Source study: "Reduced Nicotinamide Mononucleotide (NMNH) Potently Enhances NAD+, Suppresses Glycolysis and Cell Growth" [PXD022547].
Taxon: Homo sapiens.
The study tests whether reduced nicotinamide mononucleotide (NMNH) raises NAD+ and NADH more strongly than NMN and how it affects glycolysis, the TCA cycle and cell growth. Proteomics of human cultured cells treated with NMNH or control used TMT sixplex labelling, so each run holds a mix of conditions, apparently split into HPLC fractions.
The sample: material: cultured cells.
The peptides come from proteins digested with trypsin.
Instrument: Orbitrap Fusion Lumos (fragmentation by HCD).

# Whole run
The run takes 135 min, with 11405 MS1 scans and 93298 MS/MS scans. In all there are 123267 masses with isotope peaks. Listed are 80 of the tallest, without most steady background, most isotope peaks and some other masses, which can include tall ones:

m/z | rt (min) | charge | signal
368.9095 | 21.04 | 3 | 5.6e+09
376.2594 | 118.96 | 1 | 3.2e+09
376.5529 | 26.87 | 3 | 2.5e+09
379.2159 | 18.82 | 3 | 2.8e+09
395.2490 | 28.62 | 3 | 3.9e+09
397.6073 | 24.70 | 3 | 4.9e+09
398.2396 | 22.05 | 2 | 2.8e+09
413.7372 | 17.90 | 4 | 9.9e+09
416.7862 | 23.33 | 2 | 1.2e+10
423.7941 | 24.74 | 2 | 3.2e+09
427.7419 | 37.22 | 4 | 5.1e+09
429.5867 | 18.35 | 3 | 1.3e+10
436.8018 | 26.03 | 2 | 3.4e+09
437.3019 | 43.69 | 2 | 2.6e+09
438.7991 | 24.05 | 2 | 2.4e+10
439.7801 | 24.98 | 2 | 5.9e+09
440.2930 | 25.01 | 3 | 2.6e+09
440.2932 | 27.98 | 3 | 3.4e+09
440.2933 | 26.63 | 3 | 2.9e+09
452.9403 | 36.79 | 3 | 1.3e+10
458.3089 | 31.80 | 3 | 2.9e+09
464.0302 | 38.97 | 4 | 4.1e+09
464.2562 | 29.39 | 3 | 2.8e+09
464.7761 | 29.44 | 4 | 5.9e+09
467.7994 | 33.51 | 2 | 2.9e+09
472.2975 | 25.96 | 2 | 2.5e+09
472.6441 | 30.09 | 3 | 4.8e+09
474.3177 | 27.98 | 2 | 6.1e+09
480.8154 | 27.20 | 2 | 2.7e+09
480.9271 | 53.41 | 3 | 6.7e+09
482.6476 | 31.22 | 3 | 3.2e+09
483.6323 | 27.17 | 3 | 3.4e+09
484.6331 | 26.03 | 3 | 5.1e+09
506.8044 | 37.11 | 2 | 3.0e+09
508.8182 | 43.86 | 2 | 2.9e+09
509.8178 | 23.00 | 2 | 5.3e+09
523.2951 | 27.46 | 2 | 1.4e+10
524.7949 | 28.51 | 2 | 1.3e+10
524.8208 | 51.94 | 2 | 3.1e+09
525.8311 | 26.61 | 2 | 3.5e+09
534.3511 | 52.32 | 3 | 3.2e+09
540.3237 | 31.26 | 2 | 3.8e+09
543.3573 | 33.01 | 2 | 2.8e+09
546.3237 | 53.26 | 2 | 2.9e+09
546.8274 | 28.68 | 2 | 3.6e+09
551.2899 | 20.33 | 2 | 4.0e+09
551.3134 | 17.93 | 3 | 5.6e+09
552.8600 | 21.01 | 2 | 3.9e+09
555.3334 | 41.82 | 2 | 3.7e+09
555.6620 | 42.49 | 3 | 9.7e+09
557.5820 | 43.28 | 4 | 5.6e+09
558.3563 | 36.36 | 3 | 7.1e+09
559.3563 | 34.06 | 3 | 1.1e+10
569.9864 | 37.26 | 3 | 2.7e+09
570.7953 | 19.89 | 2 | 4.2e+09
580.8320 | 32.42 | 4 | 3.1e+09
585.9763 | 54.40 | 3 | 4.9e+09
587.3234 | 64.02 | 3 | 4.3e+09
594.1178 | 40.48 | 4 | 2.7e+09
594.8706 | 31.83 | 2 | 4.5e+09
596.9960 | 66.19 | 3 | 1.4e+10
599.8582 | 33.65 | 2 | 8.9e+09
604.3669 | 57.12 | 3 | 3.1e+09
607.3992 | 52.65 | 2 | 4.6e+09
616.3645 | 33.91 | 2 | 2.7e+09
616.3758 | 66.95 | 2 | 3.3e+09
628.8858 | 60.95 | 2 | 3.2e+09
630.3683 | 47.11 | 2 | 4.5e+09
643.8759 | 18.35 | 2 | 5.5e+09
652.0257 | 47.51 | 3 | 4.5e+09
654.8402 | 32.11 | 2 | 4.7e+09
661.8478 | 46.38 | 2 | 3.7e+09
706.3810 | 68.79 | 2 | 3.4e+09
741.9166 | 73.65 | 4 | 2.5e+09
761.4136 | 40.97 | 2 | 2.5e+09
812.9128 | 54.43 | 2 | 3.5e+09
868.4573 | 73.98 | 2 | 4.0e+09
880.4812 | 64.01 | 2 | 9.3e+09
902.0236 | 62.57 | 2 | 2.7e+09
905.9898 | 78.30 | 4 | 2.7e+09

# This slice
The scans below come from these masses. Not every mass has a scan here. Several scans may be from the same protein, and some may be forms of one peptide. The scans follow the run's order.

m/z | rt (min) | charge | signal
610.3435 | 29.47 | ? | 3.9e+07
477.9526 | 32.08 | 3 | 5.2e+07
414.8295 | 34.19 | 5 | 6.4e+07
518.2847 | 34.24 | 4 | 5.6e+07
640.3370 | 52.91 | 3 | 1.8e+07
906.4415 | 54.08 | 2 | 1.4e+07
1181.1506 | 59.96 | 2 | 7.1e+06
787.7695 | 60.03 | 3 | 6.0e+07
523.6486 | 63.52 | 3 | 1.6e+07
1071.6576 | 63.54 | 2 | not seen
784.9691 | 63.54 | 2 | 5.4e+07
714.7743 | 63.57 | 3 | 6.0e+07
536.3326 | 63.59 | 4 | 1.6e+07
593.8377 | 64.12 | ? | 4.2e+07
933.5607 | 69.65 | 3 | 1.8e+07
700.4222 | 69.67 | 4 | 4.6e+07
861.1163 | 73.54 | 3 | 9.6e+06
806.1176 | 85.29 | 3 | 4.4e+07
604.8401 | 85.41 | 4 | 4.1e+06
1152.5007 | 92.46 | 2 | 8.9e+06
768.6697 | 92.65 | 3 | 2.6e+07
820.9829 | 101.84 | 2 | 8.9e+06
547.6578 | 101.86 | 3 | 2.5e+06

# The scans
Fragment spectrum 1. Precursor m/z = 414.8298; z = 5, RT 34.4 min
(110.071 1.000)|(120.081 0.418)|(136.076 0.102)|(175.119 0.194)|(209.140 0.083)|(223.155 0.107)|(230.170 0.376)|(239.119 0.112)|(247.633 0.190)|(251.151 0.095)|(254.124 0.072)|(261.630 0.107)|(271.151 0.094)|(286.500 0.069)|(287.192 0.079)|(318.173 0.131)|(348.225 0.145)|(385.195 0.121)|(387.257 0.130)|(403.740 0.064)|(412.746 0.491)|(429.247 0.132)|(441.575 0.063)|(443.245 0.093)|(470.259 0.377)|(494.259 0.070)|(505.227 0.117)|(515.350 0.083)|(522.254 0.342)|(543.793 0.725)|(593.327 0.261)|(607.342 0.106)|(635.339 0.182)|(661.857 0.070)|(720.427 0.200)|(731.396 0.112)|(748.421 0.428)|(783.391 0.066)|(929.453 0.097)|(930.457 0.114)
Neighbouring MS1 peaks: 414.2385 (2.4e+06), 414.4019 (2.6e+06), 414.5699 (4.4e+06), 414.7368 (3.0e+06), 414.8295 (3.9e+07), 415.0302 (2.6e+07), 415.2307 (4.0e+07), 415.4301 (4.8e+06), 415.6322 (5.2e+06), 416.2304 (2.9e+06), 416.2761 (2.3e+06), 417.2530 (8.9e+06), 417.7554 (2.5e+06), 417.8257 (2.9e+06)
Potential peptides: {"NRNHLLHVFDEYK[TMT6plex]R": 0.99}
Protein: Annexin A4 (ANXA4, P09525)
Peak assignments: y1 +R 175.12, y3²⁺ +YK[TMT6plex] 348.23, y4²⁺ +E 412.75, y5²⁺ +D 470.26, y6²⁺ +F 543.79, y7²⁺ +V 593.33, y8²⁺ +H 661.86, y8³⁺ 441.58, b2 +NR 271.15, b3 +N 385.20, b4 +H 522.25, b4²⁺ 261.63, b5 +L 635.34, b5²⁺ 318.17, b6 +L 748.42, b7²⁺ +H 443.25, y2-NH3 515.35, y4-H2O²⁺ 403.74, b2-NH3 254.12, b4-NH3 505.23, b6-NH3 731.40, a4 494.26, a5 607.34, a6 720.43, int(HL-CO) 223.16, int(HL) 251.15, imm. H 110.07, imm. F 120.08, imm. Y 136.08, cleaved tag 230.17

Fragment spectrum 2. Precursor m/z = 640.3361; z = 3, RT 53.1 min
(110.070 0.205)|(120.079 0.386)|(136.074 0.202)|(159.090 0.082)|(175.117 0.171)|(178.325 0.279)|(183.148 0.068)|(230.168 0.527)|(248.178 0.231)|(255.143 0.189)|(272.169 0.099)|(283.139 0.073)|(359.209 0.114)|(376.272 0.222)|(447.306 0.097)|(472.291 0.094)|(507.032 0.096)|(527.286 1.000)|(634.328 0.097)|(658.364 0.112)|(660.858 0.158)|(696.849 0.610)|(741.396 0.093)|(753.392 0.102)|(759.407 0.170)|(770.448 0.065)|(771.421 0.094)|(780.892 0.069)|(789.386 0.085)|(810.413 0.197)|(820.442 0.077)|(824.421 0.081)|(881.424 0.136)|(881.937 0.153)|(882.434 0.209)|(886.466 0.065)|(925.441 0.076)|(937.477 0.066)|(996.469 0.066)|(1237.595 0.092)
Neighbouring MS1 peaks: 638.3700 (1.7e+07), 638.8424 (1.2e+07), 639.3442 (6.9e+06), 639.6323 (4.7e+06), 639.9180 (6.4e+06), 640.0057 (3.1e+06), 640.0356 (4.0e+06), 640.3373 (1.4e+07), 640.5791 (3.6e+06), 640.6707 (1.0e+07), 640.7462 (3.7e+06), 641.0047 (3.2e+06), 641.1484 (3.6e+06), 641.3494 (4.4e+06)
Potential peptides: {"[TMT6plex]-ELWTFAGSRDPSAPR": 0.90}
Protein: Molybdenum cofactor sulfurase (MOCOS, Q96EN8)
Peak assignments: y1 +R 175.12, y2 +P 272.17, y5 +PSA 527.29, y14²⁺ 780.89, b1 +[TMT6plex]-E 359.21, b2 +L 472.29, b3 +W 658.36, b4 +T 759.41, b10²⁺ 696.85, b13²⁺ +PSA 824.42, y2-NH3 255.14, y9-NH3 925.44, y10-NH3 996.47, b4-H2O 741.40, precursor-H2O³⁺ 634.33, imm. F 120.08, imm. W 159.09, cleaved tag 230.17

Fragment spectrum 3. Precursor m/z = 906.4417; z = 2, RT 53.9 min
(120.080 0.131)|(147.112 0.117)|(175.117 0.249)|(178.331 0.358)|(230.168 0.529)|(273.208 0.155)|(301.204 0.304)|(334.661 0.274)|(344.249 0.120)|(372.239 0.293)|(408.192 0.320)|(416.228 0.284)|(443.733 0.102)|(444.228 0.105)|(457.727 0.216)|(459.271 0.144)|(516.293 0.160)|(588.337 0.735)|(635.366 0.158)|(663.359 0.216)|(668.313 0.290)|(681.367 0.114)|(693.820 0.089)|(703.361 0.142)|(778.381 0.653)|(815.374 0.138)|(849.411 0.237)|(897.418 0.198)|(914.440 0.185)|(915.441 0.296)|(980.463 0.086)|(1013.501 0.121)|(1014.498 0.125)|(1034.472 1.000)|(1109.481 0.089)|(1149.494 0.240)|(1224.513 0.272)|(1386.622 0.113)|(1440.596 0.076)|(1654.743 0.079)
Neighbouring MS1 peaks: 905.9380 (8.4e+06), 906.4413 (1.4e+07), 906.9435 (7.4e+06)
Potential peptides: {"[TMT6plex]-AASGFN[Deamidated]AMEDAQTLR": 0.99}
Protein: Annexin A4 (ANXA4, P09525)
Peak assignments: y1 +R 175.12, y5 588.34, y6 +D 703.36, y9 +AME 1034.47, y10 +N[Deamidated] 1149.49, b1 +[TMT6plex]-A 301.20, b2 +A 372.24, b3 +S 459.27, b4 +G 516.29, b5 +F 663.36, b6 +N[Deamidated] 778.38, b7 +A 849.41, b8 +M 980.46, b10 +ED 1224.51, y7-NH3 815.37, y7-NH3²⁺ 408.19, a1 273.21, a2 344.25, a5 635.37, precursor-H2O²⁺ 897.42, imm. F 120.08, cleaved tag 230.17

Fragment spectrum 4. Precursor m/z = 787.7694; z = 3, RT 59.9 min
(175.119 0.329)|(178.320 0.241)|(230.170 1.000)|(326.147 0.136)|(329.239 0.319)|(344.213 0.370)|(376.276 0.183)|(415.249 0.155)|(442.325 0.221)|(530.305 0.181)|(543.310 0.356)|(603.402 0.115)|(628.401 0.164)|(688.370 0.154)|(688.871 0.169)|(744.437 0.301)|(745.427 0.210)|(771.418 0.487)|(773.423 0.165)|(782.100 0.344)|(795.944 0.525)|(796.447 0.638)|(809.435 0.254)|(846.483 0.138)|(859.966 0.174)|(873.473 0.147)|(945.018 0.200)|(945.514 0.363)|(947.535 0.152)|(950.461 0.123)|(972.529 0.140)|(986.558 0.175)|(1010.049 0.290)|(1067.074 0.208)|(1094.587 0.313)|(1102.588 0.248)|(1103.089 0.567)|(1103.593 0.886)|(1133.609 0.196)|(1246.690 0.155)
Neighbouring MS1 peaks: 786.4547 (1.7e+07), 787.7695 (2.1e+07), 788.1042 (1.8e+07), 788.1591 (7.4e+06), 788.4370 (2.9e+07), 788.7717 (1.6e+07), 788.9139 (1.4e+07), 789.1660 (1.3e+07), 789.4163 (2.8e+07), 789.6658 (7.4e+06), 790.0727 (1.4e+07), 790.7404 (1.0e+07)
Potential peptides: {"[TMT6plex]-NAQLDC[Carbamidomethyl]SK[TMT6plex]LETLGIGQR": 0.99}
Protein: Methionine adenosyltransferase 2 subunit beta (MAT2B, Q9NZL9)
Peak assignments: y1 +R 175.12, y5 530.31, y7 +TL 744.44, y8 +E 873.47, y9 +L 986.56, y12²⁺ +C[Carbamidomethyl]SK[TMT6plex] 795.94, b1 +[TMT6plex]-N 344.21, b2 +A 415.25, b3 +Q 543.31, b5 +LD 771.42, b8²⁺ +C[Carbamidomethyl]SK[TMT6plex] 688.37, b10²⁺ +LE 809.44, b11²⁺ +T 859.97, b13²⁺ +LG 945.02, precursor-NH3³⁺ 782.10, cleaved tag 230.17, b8²⁺ iso1 688.87, y12²⁺ iso1 796.45, b13²⁺ iso1 945.51

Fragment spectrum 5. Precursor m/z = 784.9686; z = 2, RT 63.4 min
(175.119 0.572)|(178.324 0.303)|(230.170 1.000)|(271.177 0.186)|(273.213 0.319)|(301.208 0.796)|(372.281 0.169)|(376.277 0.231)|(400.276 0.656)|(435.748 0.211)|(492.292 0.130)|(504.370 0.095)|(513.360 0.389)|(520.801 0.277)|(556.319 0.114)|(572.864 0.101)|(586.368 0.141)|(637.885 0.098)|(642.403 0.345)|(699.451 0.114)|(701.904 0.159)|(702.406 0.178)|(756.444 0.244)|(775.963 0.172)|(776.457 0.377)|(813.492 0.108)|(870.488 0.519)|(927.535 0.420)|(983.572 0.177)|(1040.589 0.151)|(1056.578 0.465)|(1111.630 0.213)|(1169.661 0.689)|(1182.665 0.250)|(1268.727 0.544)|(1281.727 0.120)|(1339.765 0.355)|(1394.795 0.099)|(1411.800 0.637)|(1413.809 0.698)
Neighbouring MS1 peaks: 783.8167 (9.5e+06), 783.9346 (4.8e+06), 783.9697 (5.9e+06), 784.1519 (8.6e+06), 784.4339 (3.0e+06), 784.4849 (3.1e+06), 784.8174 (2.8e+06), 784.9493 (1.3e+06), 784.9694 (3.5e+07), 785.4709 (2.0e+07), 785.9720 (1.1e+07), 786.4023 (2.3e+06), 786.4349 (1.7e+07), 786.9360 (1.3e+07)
Potential peptides: {"[TMT6plex]-AVLENNLGAAVLR": 0.99}
Protein: Methionine adenosyltransferase 2 subunit beta (MAT2B, Q9NZL9)
Peak assignments: y1 +R 175.12, y6 586.37, y7 +L 699.45, y8 +N 813.49, y9 +N 927.54, y10 +E 1056.58, y11 +L 1169.66, y12 +V 1268.73, b1 +[TMT6plex]-A 301.21, b2 +V 400.28, b3 +L 513.36, b4 +E 642.40, b5 +N 756.44, b6 +N 870.49, b7 +L 983.57, b8 +G 1040.59, b9 +A 1111.63, b10 +A 1182.67, b11 +V 1281.73, y2-NH3 271.18, a1 273.21, a2 372.28, precursor-H2O²⁺ 775.96, precursor-NH3²⁺ 776.46, cleaved tag 230.17

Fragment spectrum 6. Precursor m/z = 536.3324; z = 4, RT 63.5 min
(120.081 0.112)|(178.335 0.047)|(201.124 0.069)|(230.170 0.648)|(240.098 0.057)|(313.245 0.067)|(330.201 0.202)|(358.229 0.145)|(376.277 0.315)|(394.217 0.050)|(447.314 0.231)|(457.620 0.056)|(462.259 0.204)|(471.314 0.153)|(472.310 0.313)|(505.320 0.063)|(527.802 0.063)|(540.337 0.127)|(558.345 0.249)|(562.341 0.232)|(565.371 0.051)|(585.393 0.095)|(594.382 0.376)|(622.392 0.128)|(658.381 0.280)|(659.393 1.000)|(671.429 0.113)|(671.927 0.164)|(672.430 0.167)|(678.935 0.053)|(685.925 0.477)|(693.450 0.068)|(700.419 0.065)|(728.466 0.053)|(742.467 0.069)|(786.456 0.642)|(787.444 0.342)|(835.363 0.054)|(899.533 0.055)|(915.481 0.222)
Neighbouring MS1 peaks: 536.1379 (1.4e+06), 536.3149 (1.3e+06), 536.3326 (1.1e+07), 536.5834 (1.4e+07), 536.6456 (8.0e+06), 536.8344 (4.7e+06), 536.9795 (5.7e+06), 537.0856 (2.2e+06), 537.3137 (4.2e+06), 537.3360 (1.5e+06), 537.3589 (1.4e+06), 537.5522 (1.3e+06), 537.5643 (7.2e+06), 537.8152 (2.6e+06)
Potential peptides: {"[TMT6plex]-QLSLDINK[TMT6plex]LPGEK[TMT6plex]": 0.99}
Protein: Bromodomain-containing protein 4 (BRD4, O60885) (or a close relative)
Peak assignments: y1 +K[TMT6plex] 376.28, y2 +E 505.32, y3 +G 562.34, y4 +P 659.39, y4²⁺ 330.20, y6²⁺ +K[TMT6plex]L 565.37, y7²⁺ +N 622.39, y8²⁺ +I 678.94, b1 +[TMT6plex]-Q 358.23, b2 +L 471.31, b3 +S 558.35, b4 +L 671.43, b5 +D 786.46, b6 +I 899.53, b8²⁺ +NK[TMT6plex] 685.93, b9²⁺ +L 742.47, b3-H2O 540.34, int(LS) 201.12, int(NK[TMT6plex]) 472.31, int(INK[TMT6plex]) 585.39, int(DINK[TMT6plex]) 700.42, cleaved tag 230.17
Looks chimeric with: [TMT6plex]-TMPVEQVFAK[TMT6plex]/3 at m/z 536.65, with y2 447.31, b2 462.26, y3 594.38, b4 658.38, y4 693.45, b6 915.48

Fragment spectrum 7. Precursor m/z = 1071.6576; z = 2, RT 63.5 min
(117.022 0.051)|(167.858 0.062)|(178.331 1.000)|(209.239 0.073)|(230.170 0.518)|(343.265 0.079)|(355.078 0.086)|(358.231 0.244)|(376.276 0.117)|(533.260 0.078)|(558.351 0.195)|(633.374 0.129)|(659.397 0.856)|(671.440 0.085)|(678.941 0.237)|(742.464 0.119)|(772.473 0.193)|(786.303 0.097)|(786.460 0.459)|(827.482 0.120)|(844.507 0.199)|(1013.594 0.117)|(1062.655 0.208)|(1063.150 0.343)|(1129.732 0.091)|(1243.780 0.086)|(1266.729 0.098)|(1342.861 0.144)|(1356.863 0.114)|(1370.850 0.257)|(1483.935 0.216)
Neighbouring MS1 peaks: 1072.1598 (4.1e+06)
Same neutral mass as scan 6, at another charge and at about the same time. Shared peaks include scan 6's b1, b3, b4, b5, b9²⁺, y1, y4 and y8²⁺.
Potential peptides: {"[TMT6plex]-QLSLDINK[TMT6plex]LPGEK[TMT6plex]": 0.99}
Protein: Bromodomain-containing protein 4 (BRD4, O60885) (or a close relative)
Peak assignments: y1 +K[TMT6plex] 376.28, y4 +PGE 659.40, y5 +L 772.47, y6 +K[TMT6plex] 1129.73, y7 +N 1243.78, y8 +I 1356.86, y8²⁺ 678.94, b1 +[TMT6plex]-Q 358.23, b3 +LS 558.35, b4 +L 671.44, b5 +D 786.46, b7 +IN 1013.59, b8 +K[TMT6plex] 1370.85, b9 +L 1483.94, b9²⁺ 742.46, a8 1342.86, precursor-H2O²⁺ 1062.66, precursor-NH3²⁺ 1063.15, cleaved tag 230.17

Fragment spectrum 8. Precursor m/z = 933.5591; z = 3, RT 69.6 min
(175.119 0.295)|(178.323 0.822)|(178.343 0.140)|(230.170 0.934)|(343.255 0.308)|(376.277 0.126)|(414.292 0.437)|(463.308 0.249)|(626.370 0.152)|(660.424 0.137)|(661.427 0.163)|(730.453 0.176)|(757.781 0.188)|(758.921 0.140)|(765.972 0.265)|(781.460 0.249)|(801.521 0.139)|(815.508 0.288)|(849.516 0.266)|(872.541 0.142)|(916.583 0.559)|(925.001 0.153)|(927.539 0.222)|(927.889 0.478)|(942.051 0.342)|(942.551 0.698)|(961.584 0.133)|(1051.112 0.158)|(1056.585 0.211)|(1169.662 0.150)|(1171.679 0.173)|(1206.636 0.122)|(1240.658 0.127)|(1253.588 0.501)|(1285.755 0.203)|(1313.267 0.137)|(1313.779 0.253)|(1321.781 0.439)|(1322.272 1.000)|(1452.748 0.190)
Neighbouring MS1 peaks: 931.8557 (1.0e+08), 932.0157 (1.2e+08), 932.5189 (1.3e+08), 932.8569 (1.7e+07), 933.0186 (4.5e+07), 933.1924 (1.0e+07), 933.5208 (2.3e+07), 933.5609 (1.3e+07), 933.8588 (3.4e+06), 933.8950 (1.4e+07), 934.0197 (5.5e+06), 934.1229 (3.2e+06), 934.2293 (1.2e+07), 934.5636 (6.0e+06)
Relative to scan 5, the neutral mass is about 1229.73 Da heavier. Recurring here: that scan's y1, y9, y10 and y11.
Potential peptides: {"[TMT6plex]-TK[TMT6plex]LDGEK[TMT6plex]AVLENNLGAAVLR": 0.90}
Protein: Methionine adenosyltransferase 2 subunit beta (MAT2B, Q9NZL9)
Peak assignments: y1 +R 175.12, y9 927.54, y10 +E 1056.59, y11 +L 1169.66, y16²⁺ 942.05, b4 916.58, b7²⁺ +GEK[TMT6plex] 730.45, b8²⁺ +A 765.97, b9²⁺ +V 815.51, y13-H2O 1321.78, precursor-NH3³⁺ 927.89, cleaved tag 230.17, y16²⁺ iso1 942.55

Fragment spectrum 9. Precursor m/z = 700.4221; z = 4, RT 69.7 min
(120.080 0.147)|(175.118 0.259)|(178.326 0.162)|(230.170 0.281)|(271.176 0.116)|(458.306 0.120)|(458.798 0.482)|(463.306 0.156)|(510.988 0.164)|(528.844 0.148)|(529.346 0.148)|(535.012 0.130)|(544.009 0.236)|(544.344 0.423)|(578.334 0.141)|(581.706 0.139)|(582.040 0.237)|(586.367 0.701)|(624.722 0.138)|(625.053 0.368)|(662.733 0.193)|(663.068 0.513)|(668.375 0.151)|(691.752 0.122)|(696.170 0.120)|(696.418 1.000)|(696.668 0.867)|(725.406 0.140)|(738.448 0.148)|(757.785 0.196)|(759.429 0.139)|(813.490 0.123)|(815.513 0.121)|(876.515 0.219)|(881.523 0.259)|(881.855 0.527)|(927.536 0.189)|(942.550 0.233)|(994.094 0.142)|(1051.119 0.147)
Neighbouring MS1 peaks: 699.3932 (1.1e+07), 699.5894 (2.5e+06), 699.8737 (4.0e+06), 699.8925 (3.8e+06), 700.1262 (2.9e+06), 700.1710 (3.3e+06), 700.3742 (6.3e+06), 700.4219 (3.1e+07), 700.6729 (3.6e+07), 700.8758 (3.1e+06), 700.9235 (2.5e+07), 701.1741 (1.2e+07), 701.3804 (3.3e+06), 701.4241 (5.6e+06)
The same neutral mass as scan 8, in a different charge state and at about the same time. The peaks in common include scan 8's b9²⁺, y1 and y9.
Potential peptides: {"[TMT6plex]-TK[TMT6plex]LDGEK[TMT6plex]AVLENNLGAAVLR": 0.99}
Protein: Methionine adenosyltransferase 2 subunit beta (MAT2B, Q9NZL9)
Peak assignments: y1 +R 175.12, y4 +AVL 458.31, y5 +A 529.35, y6 +G 586.37, y8 +NL 813.49, y9 +N 927.54, b4²⁺ 458.80, b8³⁺ 510.99, b9²⁺ +V 815.51, b9³⁺ 544.01, b10³⁺ +L 581.71, b11³⁺ +E 624.72, b12³⁺ +N 662.73, b14³⁺ +NL 738.45, y2-NH3 271.18, precursor-NH3⁴⁺ 696.17, cleaved tag 230.17, b9³⁺ iso1 544.34, b10³⁺ iso1 582.04

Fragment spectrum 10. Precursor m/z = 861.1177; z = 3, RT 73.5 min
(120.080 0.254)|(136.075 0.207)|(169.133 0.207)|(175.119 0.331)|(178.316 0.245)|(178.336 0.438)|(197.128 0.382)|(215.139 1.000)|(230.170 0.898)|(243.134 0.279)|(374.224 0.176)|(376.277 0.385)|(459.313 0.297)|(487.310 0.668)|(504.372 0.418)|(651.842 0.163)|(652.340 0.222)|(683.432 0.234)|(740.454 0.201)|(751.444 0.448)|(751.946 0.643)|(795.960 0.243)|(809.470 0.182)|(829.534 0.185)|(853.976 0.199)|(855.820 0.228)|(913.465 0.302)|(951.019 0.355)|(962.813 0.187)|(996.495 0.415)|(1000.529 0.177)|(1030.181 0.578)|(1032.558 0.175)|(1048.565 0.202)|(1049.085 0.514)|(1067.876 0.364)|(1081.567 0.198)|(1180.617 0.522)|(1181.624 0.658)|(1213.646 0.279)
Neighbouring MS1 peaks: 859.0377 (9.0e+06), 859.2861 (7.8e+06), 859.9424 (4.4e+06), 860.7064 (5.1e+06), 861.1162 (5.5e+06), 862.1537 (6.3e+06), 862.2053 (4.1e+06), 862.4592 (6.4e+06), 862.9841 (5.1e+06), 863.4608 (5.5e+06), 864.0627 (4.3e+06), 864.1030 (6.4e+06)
Potential peptides: {"[TMT6plex]-VWNNSSTVNAVPVAPPVC[Carbamidomethyl]DVAR": 0.60}
Protein: Molybdenum cofactor sulfurase (MOCOS, Q96EN8), if the peptide is right
Peak assignments: y1 +R 175.12, y8 913.47, y11 +PVA 1180.62, cleaved tag 230.17, y11 iso1 1181.62

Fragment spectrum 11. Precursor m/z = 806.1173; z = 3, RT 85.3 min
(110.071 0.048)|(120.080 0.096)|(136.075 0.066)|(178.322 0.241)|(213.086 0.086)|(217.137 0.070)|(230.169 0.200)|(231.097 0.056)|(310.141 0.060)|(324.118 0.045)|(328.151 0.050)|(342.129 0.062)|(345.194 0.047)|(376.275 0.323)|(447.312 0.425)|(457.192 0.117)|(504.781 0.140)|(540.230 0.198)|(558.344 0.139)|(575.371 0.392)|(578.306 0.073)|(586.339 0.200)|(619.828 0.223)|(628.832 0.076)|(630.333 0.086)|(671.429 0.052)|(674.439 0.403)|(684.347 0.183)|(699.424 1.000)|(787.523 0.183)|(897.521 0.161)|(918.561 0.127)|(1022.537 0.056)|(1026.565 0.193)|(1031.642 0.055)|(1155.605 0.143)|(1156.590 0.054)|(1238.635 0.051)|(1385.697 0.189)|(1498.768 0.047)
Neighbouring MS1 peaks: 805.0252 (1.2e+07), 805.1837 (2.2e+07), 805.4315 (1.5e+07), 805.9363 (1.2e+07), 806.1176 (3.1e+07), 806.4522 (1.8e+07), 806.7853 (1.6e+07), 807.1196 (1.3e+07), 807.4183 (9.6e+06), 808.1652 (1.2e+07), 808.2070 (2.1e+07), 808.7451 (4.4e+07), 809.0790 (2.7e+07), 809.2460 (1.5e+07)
Potential peptides: {"[TMT6plex]-INELPTEETEIMIVQAK[TMT6plex]": 0.99}
Protein: Bromodomain-containing protein 4 (BRD4, O60885)
Peak assignments: y1 +K[TMT6plex] 376.28, y2 +A 447.31, y3 +Q 575.37, y4 +V 674.44, y5 +I 787.52, y6 +M 918.56, y7 +I 1031.64, b3 +[TMT6plex]-INE 586.34, b4 +L 699.42, b6 +PT 897.52, b7 +E 1026.57, b8 +E 1155.61, b10 +TE 1385.70, b11 +I 1498.77, b9-H2O 1238.64, a3 558.34, a4 671.43, int(TE-H2O) 213.09, int(TE) 231.10, int(PTE-H2O) 310.14, int(PTE) 328.15, int(PTEE) 457.19, cleaved tag 230.17

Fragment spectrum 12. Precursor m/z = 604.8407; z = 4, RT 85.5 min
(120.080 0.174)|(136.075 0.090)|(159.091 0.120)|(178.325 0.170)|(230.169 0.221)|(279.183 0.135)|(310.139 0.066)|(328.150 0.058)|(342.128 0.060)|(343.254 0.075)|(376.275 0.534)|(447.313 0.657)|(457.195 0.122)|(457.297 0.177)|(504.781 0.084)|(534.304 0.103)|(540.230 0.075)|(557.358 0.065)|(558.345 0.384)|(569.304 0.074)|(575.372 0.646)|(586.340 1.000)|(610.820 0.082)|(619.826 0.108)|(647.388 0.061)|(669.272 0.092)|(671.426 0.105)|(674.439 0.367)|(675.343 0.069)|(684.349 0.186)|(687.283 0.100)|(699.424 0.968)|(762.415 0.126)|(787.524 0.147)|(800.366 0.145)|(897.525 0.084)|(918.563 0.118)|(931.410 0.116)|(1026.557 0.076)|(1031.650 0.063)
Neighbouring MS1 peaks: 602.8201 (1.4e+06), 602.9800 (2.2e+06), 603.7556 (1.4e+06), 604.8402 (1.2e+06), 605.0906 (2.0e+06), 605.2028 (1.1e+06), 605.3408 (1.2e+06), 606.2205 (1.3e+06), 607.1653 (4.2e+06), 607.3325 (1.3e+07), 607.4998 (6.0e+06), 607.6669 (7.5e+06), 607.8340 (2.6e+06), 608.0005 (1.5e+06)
Same neutral mass as scan 11, at another charge and at about the same time. Shared peaks include that scan's b6, y1, y2, y3, y4, y5, y6 and y7.
Potential peptides: {"[TMT6plex]-INELPTEETEIMIVQAK[TMT6plex]": 0.99}
Protein: Bromodomain-containing protein 4 (BRD4, O60885)
Peak assignments: y1 +K[TMT6plex] 376.28, y2 +A 447.31, y3 +Q 575.37, y4 +V 674.44, y5 +I 787.52, y6 +M 918.56, y7 +I 1031.65, b1 +[TMT6plex]-I 343.25, b2 +N 457.30, b3 +E 586.34, b4 +L 699.42, b6 +PT 897.53, y3-H2O 557.36, a3 558.35, a4 671.43, int(PTE-H2O) 310.14, int(PTE) 328.15, int(PTEE) 457.20, int(PTEETE) 687.28, cleaved tag 230.17

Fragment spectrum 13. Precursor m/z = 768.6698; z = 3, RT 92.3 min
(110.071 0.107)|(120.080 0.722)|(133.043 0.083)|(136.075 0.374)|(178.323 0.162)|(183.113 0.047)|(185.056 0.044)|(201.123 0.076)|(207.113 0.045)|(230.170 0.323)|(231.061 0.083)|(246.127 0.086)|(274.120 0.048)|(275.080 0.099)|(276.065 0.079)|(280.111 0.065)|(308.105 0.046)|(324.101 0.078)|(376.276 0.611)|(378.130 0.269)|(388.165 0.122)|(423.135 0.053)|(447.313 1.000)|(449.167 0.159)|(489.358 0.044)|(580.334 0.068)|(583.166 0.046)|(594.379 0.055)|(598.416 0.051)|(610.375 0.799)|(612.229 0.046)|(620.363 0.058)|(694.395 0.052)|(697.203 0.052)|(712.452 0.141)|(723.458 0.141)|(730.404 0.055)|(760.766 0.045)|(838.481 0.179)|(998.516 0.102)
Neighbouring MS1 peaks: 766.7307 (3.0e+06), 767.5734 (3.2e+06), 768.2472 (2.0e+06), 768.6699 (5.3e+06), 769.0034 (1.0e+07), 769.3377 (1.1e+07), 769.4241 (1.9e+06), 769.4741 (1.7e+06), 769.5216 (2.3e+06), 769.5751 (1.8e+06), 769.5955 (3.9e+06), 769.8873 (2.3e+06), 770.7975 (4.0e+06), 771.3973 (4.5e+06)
Potential peptides: {"DDFAYC[Carbamidomethyl]LNC[Carbamidomethyl]FC[Carbamidomethyl]DLYAK[TMT6plex]": 0.99}
Protein: Four and a half LIM domains protein 2 (FHL2, Q14192)
Peak assignments: y1 +K[TMT6plex] 376.28, y2 +A 447.31, y3 +Y 610.38, y4 +L 723.46, y5 +D 838.48, y6 +C[Carbamidomethyl] 998.52, b2 +DD 231.06, b3 +F 378.13, b4 +A 449.17, b5 +Y 612.23, int(C[Carbamidomethyl]L-CO) 246.13, int(C[Carbamidomethyl]L) 274.12, int(NC[Carbamidomethyl]) 275.08, int(C[Carbamidomethyl]D) 276.07, int(C[Carbamidomethyl]F-CO) 280.11, int(C[Carbamidomethyl]F) 308.11, int(YC[Carbamidomethyl]) 324.10, int(C[Carbamidomethyl]LN) 388.17, int(FC[Carbamidomethyl]D) 423.14, int(C[Carbamidomethyl]FC[Carbamidomethyl]D) 583.17, imm. F 120.08, imm. C(cam) 133.04, imm. Y 136.08, cleaved tag 230.17

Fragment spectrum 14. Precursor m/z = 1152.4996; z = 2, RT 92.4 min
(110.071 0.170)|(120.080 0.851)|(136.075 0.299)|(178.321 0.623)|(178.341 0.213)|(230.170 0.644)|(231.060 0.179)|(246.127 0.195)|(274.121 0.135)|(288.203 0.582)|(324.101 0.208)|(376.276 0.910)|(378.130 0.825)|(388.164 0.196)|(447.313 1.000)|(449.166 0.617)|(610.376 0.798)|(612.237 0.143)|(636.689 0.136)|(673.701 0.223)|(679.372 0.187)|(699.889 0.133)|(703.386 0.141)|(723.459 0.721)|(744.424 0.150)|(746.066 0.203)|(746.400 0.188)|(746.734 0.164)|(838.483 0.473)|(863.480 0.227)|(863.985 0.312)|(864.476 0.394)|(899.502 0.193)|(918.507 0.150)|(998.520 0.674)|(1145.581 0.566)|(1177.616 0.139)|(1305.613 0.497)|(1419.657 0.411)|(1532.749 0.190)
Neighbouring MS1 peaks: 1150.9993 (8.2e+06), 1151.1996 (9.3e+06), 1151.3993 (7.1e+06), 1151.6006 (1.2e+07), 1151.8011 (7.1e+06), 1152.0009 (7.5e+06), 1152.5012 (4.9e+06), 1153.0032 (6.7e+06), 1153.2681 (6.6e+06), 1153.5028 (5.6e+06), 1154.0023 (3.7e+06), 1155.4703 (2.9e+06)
The same neutral mass as scan 13, in a different charge state and at about the same time. The peaks in common include scan 13's b4, b5, y1, y2, y3, y4, y5 and y6.
Potential peptides: {"DDFAYC[Carbamidomethyl]LNC[Carbamidomethyl]FC[Carbamidomethyl]DLYAK[TMT6plex]": 0.99}
Protein: Four and a half LIM domains protein 2 (FHL2, Q14192)
Peak assignments: y1 +K[TMT6plex] 376.28, y2 +A 447.31, y3 +Y 610.38, y4 +L 723.46, y5 +D 838.48, y6 +C[Carbamidomethyl] 998.52, y7 +F 1145.58, y8 +C[Carbamidomethyl] 1305.61, y9 +N 1419.66, y10 +L 1532.75, b2 +DD 231.06, b3 +F 378.13, b4 +A 449.17, b5 +Y 612.24, int(C[Carbamidomethyl]L-CO) 246.13, int(C[Carbamidomethyl]L) 274.12, int(YC[Carbamidomethyl]) 324.10, int(C[Carbamidomethyl]LN) 388.16, imm. F 120.08, imm. Y 136.08, cleaved tag 230.17

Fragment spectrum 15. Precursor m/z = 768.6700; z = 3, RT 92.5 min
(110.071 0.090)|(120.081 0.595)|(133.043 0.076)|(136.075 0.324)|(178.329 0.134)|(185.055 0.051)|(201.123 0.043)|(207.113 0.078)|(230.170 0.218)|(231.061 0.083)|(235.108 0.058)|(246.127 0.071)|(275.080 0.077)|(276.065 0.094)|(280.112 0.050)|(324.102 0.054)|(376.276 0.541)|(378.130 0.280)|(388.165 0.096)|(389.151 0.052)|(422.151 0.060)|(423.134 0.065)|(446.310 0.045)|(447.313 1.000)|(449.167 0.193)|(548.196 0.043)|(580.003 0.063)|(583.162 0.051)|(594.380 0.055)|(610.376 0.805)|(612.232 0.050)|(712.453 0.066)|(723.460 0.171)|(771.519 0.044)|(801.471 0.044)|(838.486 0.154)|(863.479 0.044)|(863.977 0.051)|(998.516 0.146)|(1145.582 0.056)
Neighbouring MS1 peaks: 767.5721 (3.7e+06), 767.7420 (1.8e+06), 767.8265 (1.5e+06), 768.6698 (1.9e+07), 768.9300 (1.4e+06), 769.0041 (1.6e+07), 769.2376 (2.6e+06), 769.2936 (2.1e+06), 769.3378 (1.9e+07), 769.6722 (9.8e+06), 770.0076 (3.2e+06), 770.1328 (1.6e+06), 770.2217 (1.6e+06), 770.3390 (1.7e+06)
Same precursor as scan 13 and at about the same time. Shared peaks include that scan's b4, b5, y1, y2, y3, y4, y5 and y6.
Potential peptides: {"DDFAYC[Carbamidomethyl]LNC[Carbamidomethyl]FC[Carbamidomethyl]DLYAK[TMT6plex]": 0.99}
Protein: Four and a half LIM domains protein 2 (FHL2, Q14192)
Peak assignments: y1 +K[TMT6plex] 376.28, y2 +A 447.31, y3 +Y 610.38, y4 +L 723.46, y5 +D 838.49, y6 +C[Carbamidomethyl] 998.52, y7 +F 1145.58, b2 +DD 231.06, b3 +F 378.13, b4 +A 449.17, b5 +Y 612.23, int(AY-CO) 207.11, int(AY) 235.11, int(NC[Carbamidomethyl]) 275.08, int(C[Carbamidomethyl]D) 276.07, int(YC[Carbamidomethyl]) 324.10, int(C[Carbamidomethyl]LN) 388.17, int(C[Carbamidomethyl]DL) 389.15, int(NC[Carbamidomethyl]F) 422.15, int(FC[Carbamidomethyl]D) 423.13, int(C[Carbamidomethyl]LNC[Carbamidomethyl]) 548.20, int(C[Carbamidomethyl]FC[Carbamidomethyl]D) 583.16, imm. F 120.08, imm. C(cam) 133.04, imm. Y 136.08, cleaved tag 230.17

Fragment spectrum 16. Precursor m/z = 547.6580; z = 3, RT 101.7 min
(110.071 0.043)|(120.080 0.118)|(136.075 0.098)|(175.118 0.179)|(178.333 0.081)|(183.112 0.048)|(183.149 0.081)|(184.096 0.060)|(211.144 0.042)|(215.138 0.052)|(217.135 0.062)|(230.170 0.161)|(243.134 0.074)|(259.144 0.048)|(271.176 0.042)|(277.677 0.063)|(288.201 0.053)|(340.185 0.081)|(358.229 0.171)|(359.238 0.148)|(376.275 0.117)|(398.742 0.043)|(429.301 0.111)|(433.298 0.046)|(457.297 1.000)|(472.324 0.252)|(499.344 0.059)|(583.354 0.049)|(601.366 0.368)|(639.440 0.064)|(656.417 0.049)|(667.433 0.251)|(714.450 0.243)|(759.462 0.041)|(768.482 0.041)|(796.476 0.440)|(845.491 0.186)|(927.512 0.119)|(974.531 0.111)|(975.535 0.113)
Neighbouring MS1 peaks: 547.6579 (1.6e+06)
Potential peptides: {"[TMT6plex]-GAVPLEMLEIALR": 0.99}
Protein: Dual specificity protein kinase TTK (TTK, P33981)
Peak assignments: y1 +R 175.12, y2 +L 288.20, y3 +A 359.24, y4 +I 472.32, y5 +E 601.37, y6 +L 714.45, y7 +M 845.49, y8 +E 974.53, b2 +[TMT6plex]-GA 358.23, b3 +V 457.30, b5 +PL 667.43, b6 +E 796.48, b7 +M 927.51, y2-NH3 271.18, y5-H2O 583.35, a3 429.30, a5 639.44, a6 768.48, int(PL-CO) 183.15, int(PL) 211.14, int(LE-CO) 215.14, int(LE) 243.13, int(PLE) 340.19, cleaved tag 230.17, y8 iso1 975.54

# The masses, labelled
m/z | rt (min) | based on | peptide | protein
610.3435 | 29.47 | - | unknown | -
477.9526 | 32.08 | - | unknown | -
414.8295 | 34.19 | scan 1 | NRNHLLHVFDEYK[TMT6plex]R | ANXA4
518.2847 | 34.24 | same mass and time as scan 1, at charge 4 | NRNHLLHVFDEYK[TMT6plex]R | ANXA4
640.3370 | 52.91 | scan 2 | [TMT6plex]-ELWTFAGSRDPSAPR | MOCOS
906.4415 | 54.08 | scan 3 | [TMT6plex]-AASGFN[Deamidated]AMEDAQTLR | ANXA4
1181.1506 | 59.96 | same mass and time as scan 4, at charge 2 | [TMT6plex]-NAQLDC[Carbamidomethyl]SK[TMT6plex]LETLGIGQR | MAT2B
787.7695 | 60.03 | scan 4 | [TMT6plex]-NAQLDC[Carbamidomethyl]SK[TMT6plex]LETLGIGQR | MAT2B
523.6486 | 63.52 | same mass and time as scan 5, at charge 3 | [TMT6plex]-AVLENNLGAAVLR | MAT2B
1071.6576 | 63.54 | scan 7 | [TMT6plex]-QLSLDINK[TMT6plex]LPGEK[TMT6plex] | BRD4 (or a close relative)
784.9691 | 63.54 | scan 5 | [TMT6plex]-AVLENNLGAAVLR | MAT2B
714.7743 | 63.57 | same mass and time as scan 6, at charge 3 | [TMT6plex]-QLSLDINK[TMT6plex]LPGEK[TMT6plex] | BRD4 (or a close relative)
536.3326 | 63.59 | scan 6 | [TMT6plex]-QLSLDINK[TMT6plex]LPGEK[TMT6plex] | BRD4 (or a close relative)
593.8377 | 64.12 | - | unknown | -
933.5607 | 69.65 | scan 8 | [TMT6plex]-TK[TMT6plex]LDGEK[TMT6plex]AVLENNLGAAVLR | MAT2B
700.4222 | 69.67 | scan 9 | [TMT6plex]-TK[TMT6plex]LDGEK[TMT6plex]AVLENNLGAAVLR | MAT2B
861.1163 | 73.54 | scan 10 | [TMT6plex]-VWNNSSTVNAVPVAPPVC[Carbamidomethyl]DVAR (uncertain) | MOCOS, if the peptide is right
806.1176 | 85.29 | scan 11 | [TMT6plex]-INELPTEETEIMIVQAK[TMT6plex] | BRD4
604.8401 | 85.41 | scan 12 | [TMT6plex]-INELPTEETEIMIVQAK[TMT6plex] | BRD4
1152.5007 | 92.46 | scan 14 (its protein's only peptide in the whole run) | DDFAYC[Carbamidomethyl]LNC[Carbamidomethyl]FC[Carbamidomethyl]DLYAK[TMT6plex] | FHL2 (rests on one peptide)
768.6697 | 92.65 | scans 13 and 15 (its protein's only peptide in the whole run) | DDFAYC[Carbamidomethyl]LNC[Carbamidomethyl]FC[Carbamidomethyl]DLYAK[TMT6plex] | FHL2 (rests on one peptide)
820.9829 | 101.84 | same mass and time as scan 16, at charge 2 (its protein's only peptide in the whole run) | [TMT6plex]-GAVPLEMLEIALR | TTK (rests on one peptide)
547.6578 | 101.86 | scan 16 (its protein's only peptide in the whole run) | [TMT6plex]-GAVPLEMLEIALR | TTK (rests on one peptide)

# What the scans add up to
- Scans 1 and 3: 2 peptides of Annexin A4 (ANXA4, P09525). These scans cover residues 10-24 and 201-214 of its 319 residues.
- Scans 4, 5, 8 and 9: 3 peptides of Methionine adenosyltransferase 2 subunit beta (MAT2B, Q9NZL9). These scans cover residues 162-181 and 292-308 of its 334 residues.
- Scans 6, 7, 11 and 12: 2 peptides of Bromodomain-containing protein 4 (BRD4, O60885). These scans cover residues 161-177 and 617-629 of its 1362 residues. 1 of the peptides could also come from a close relative.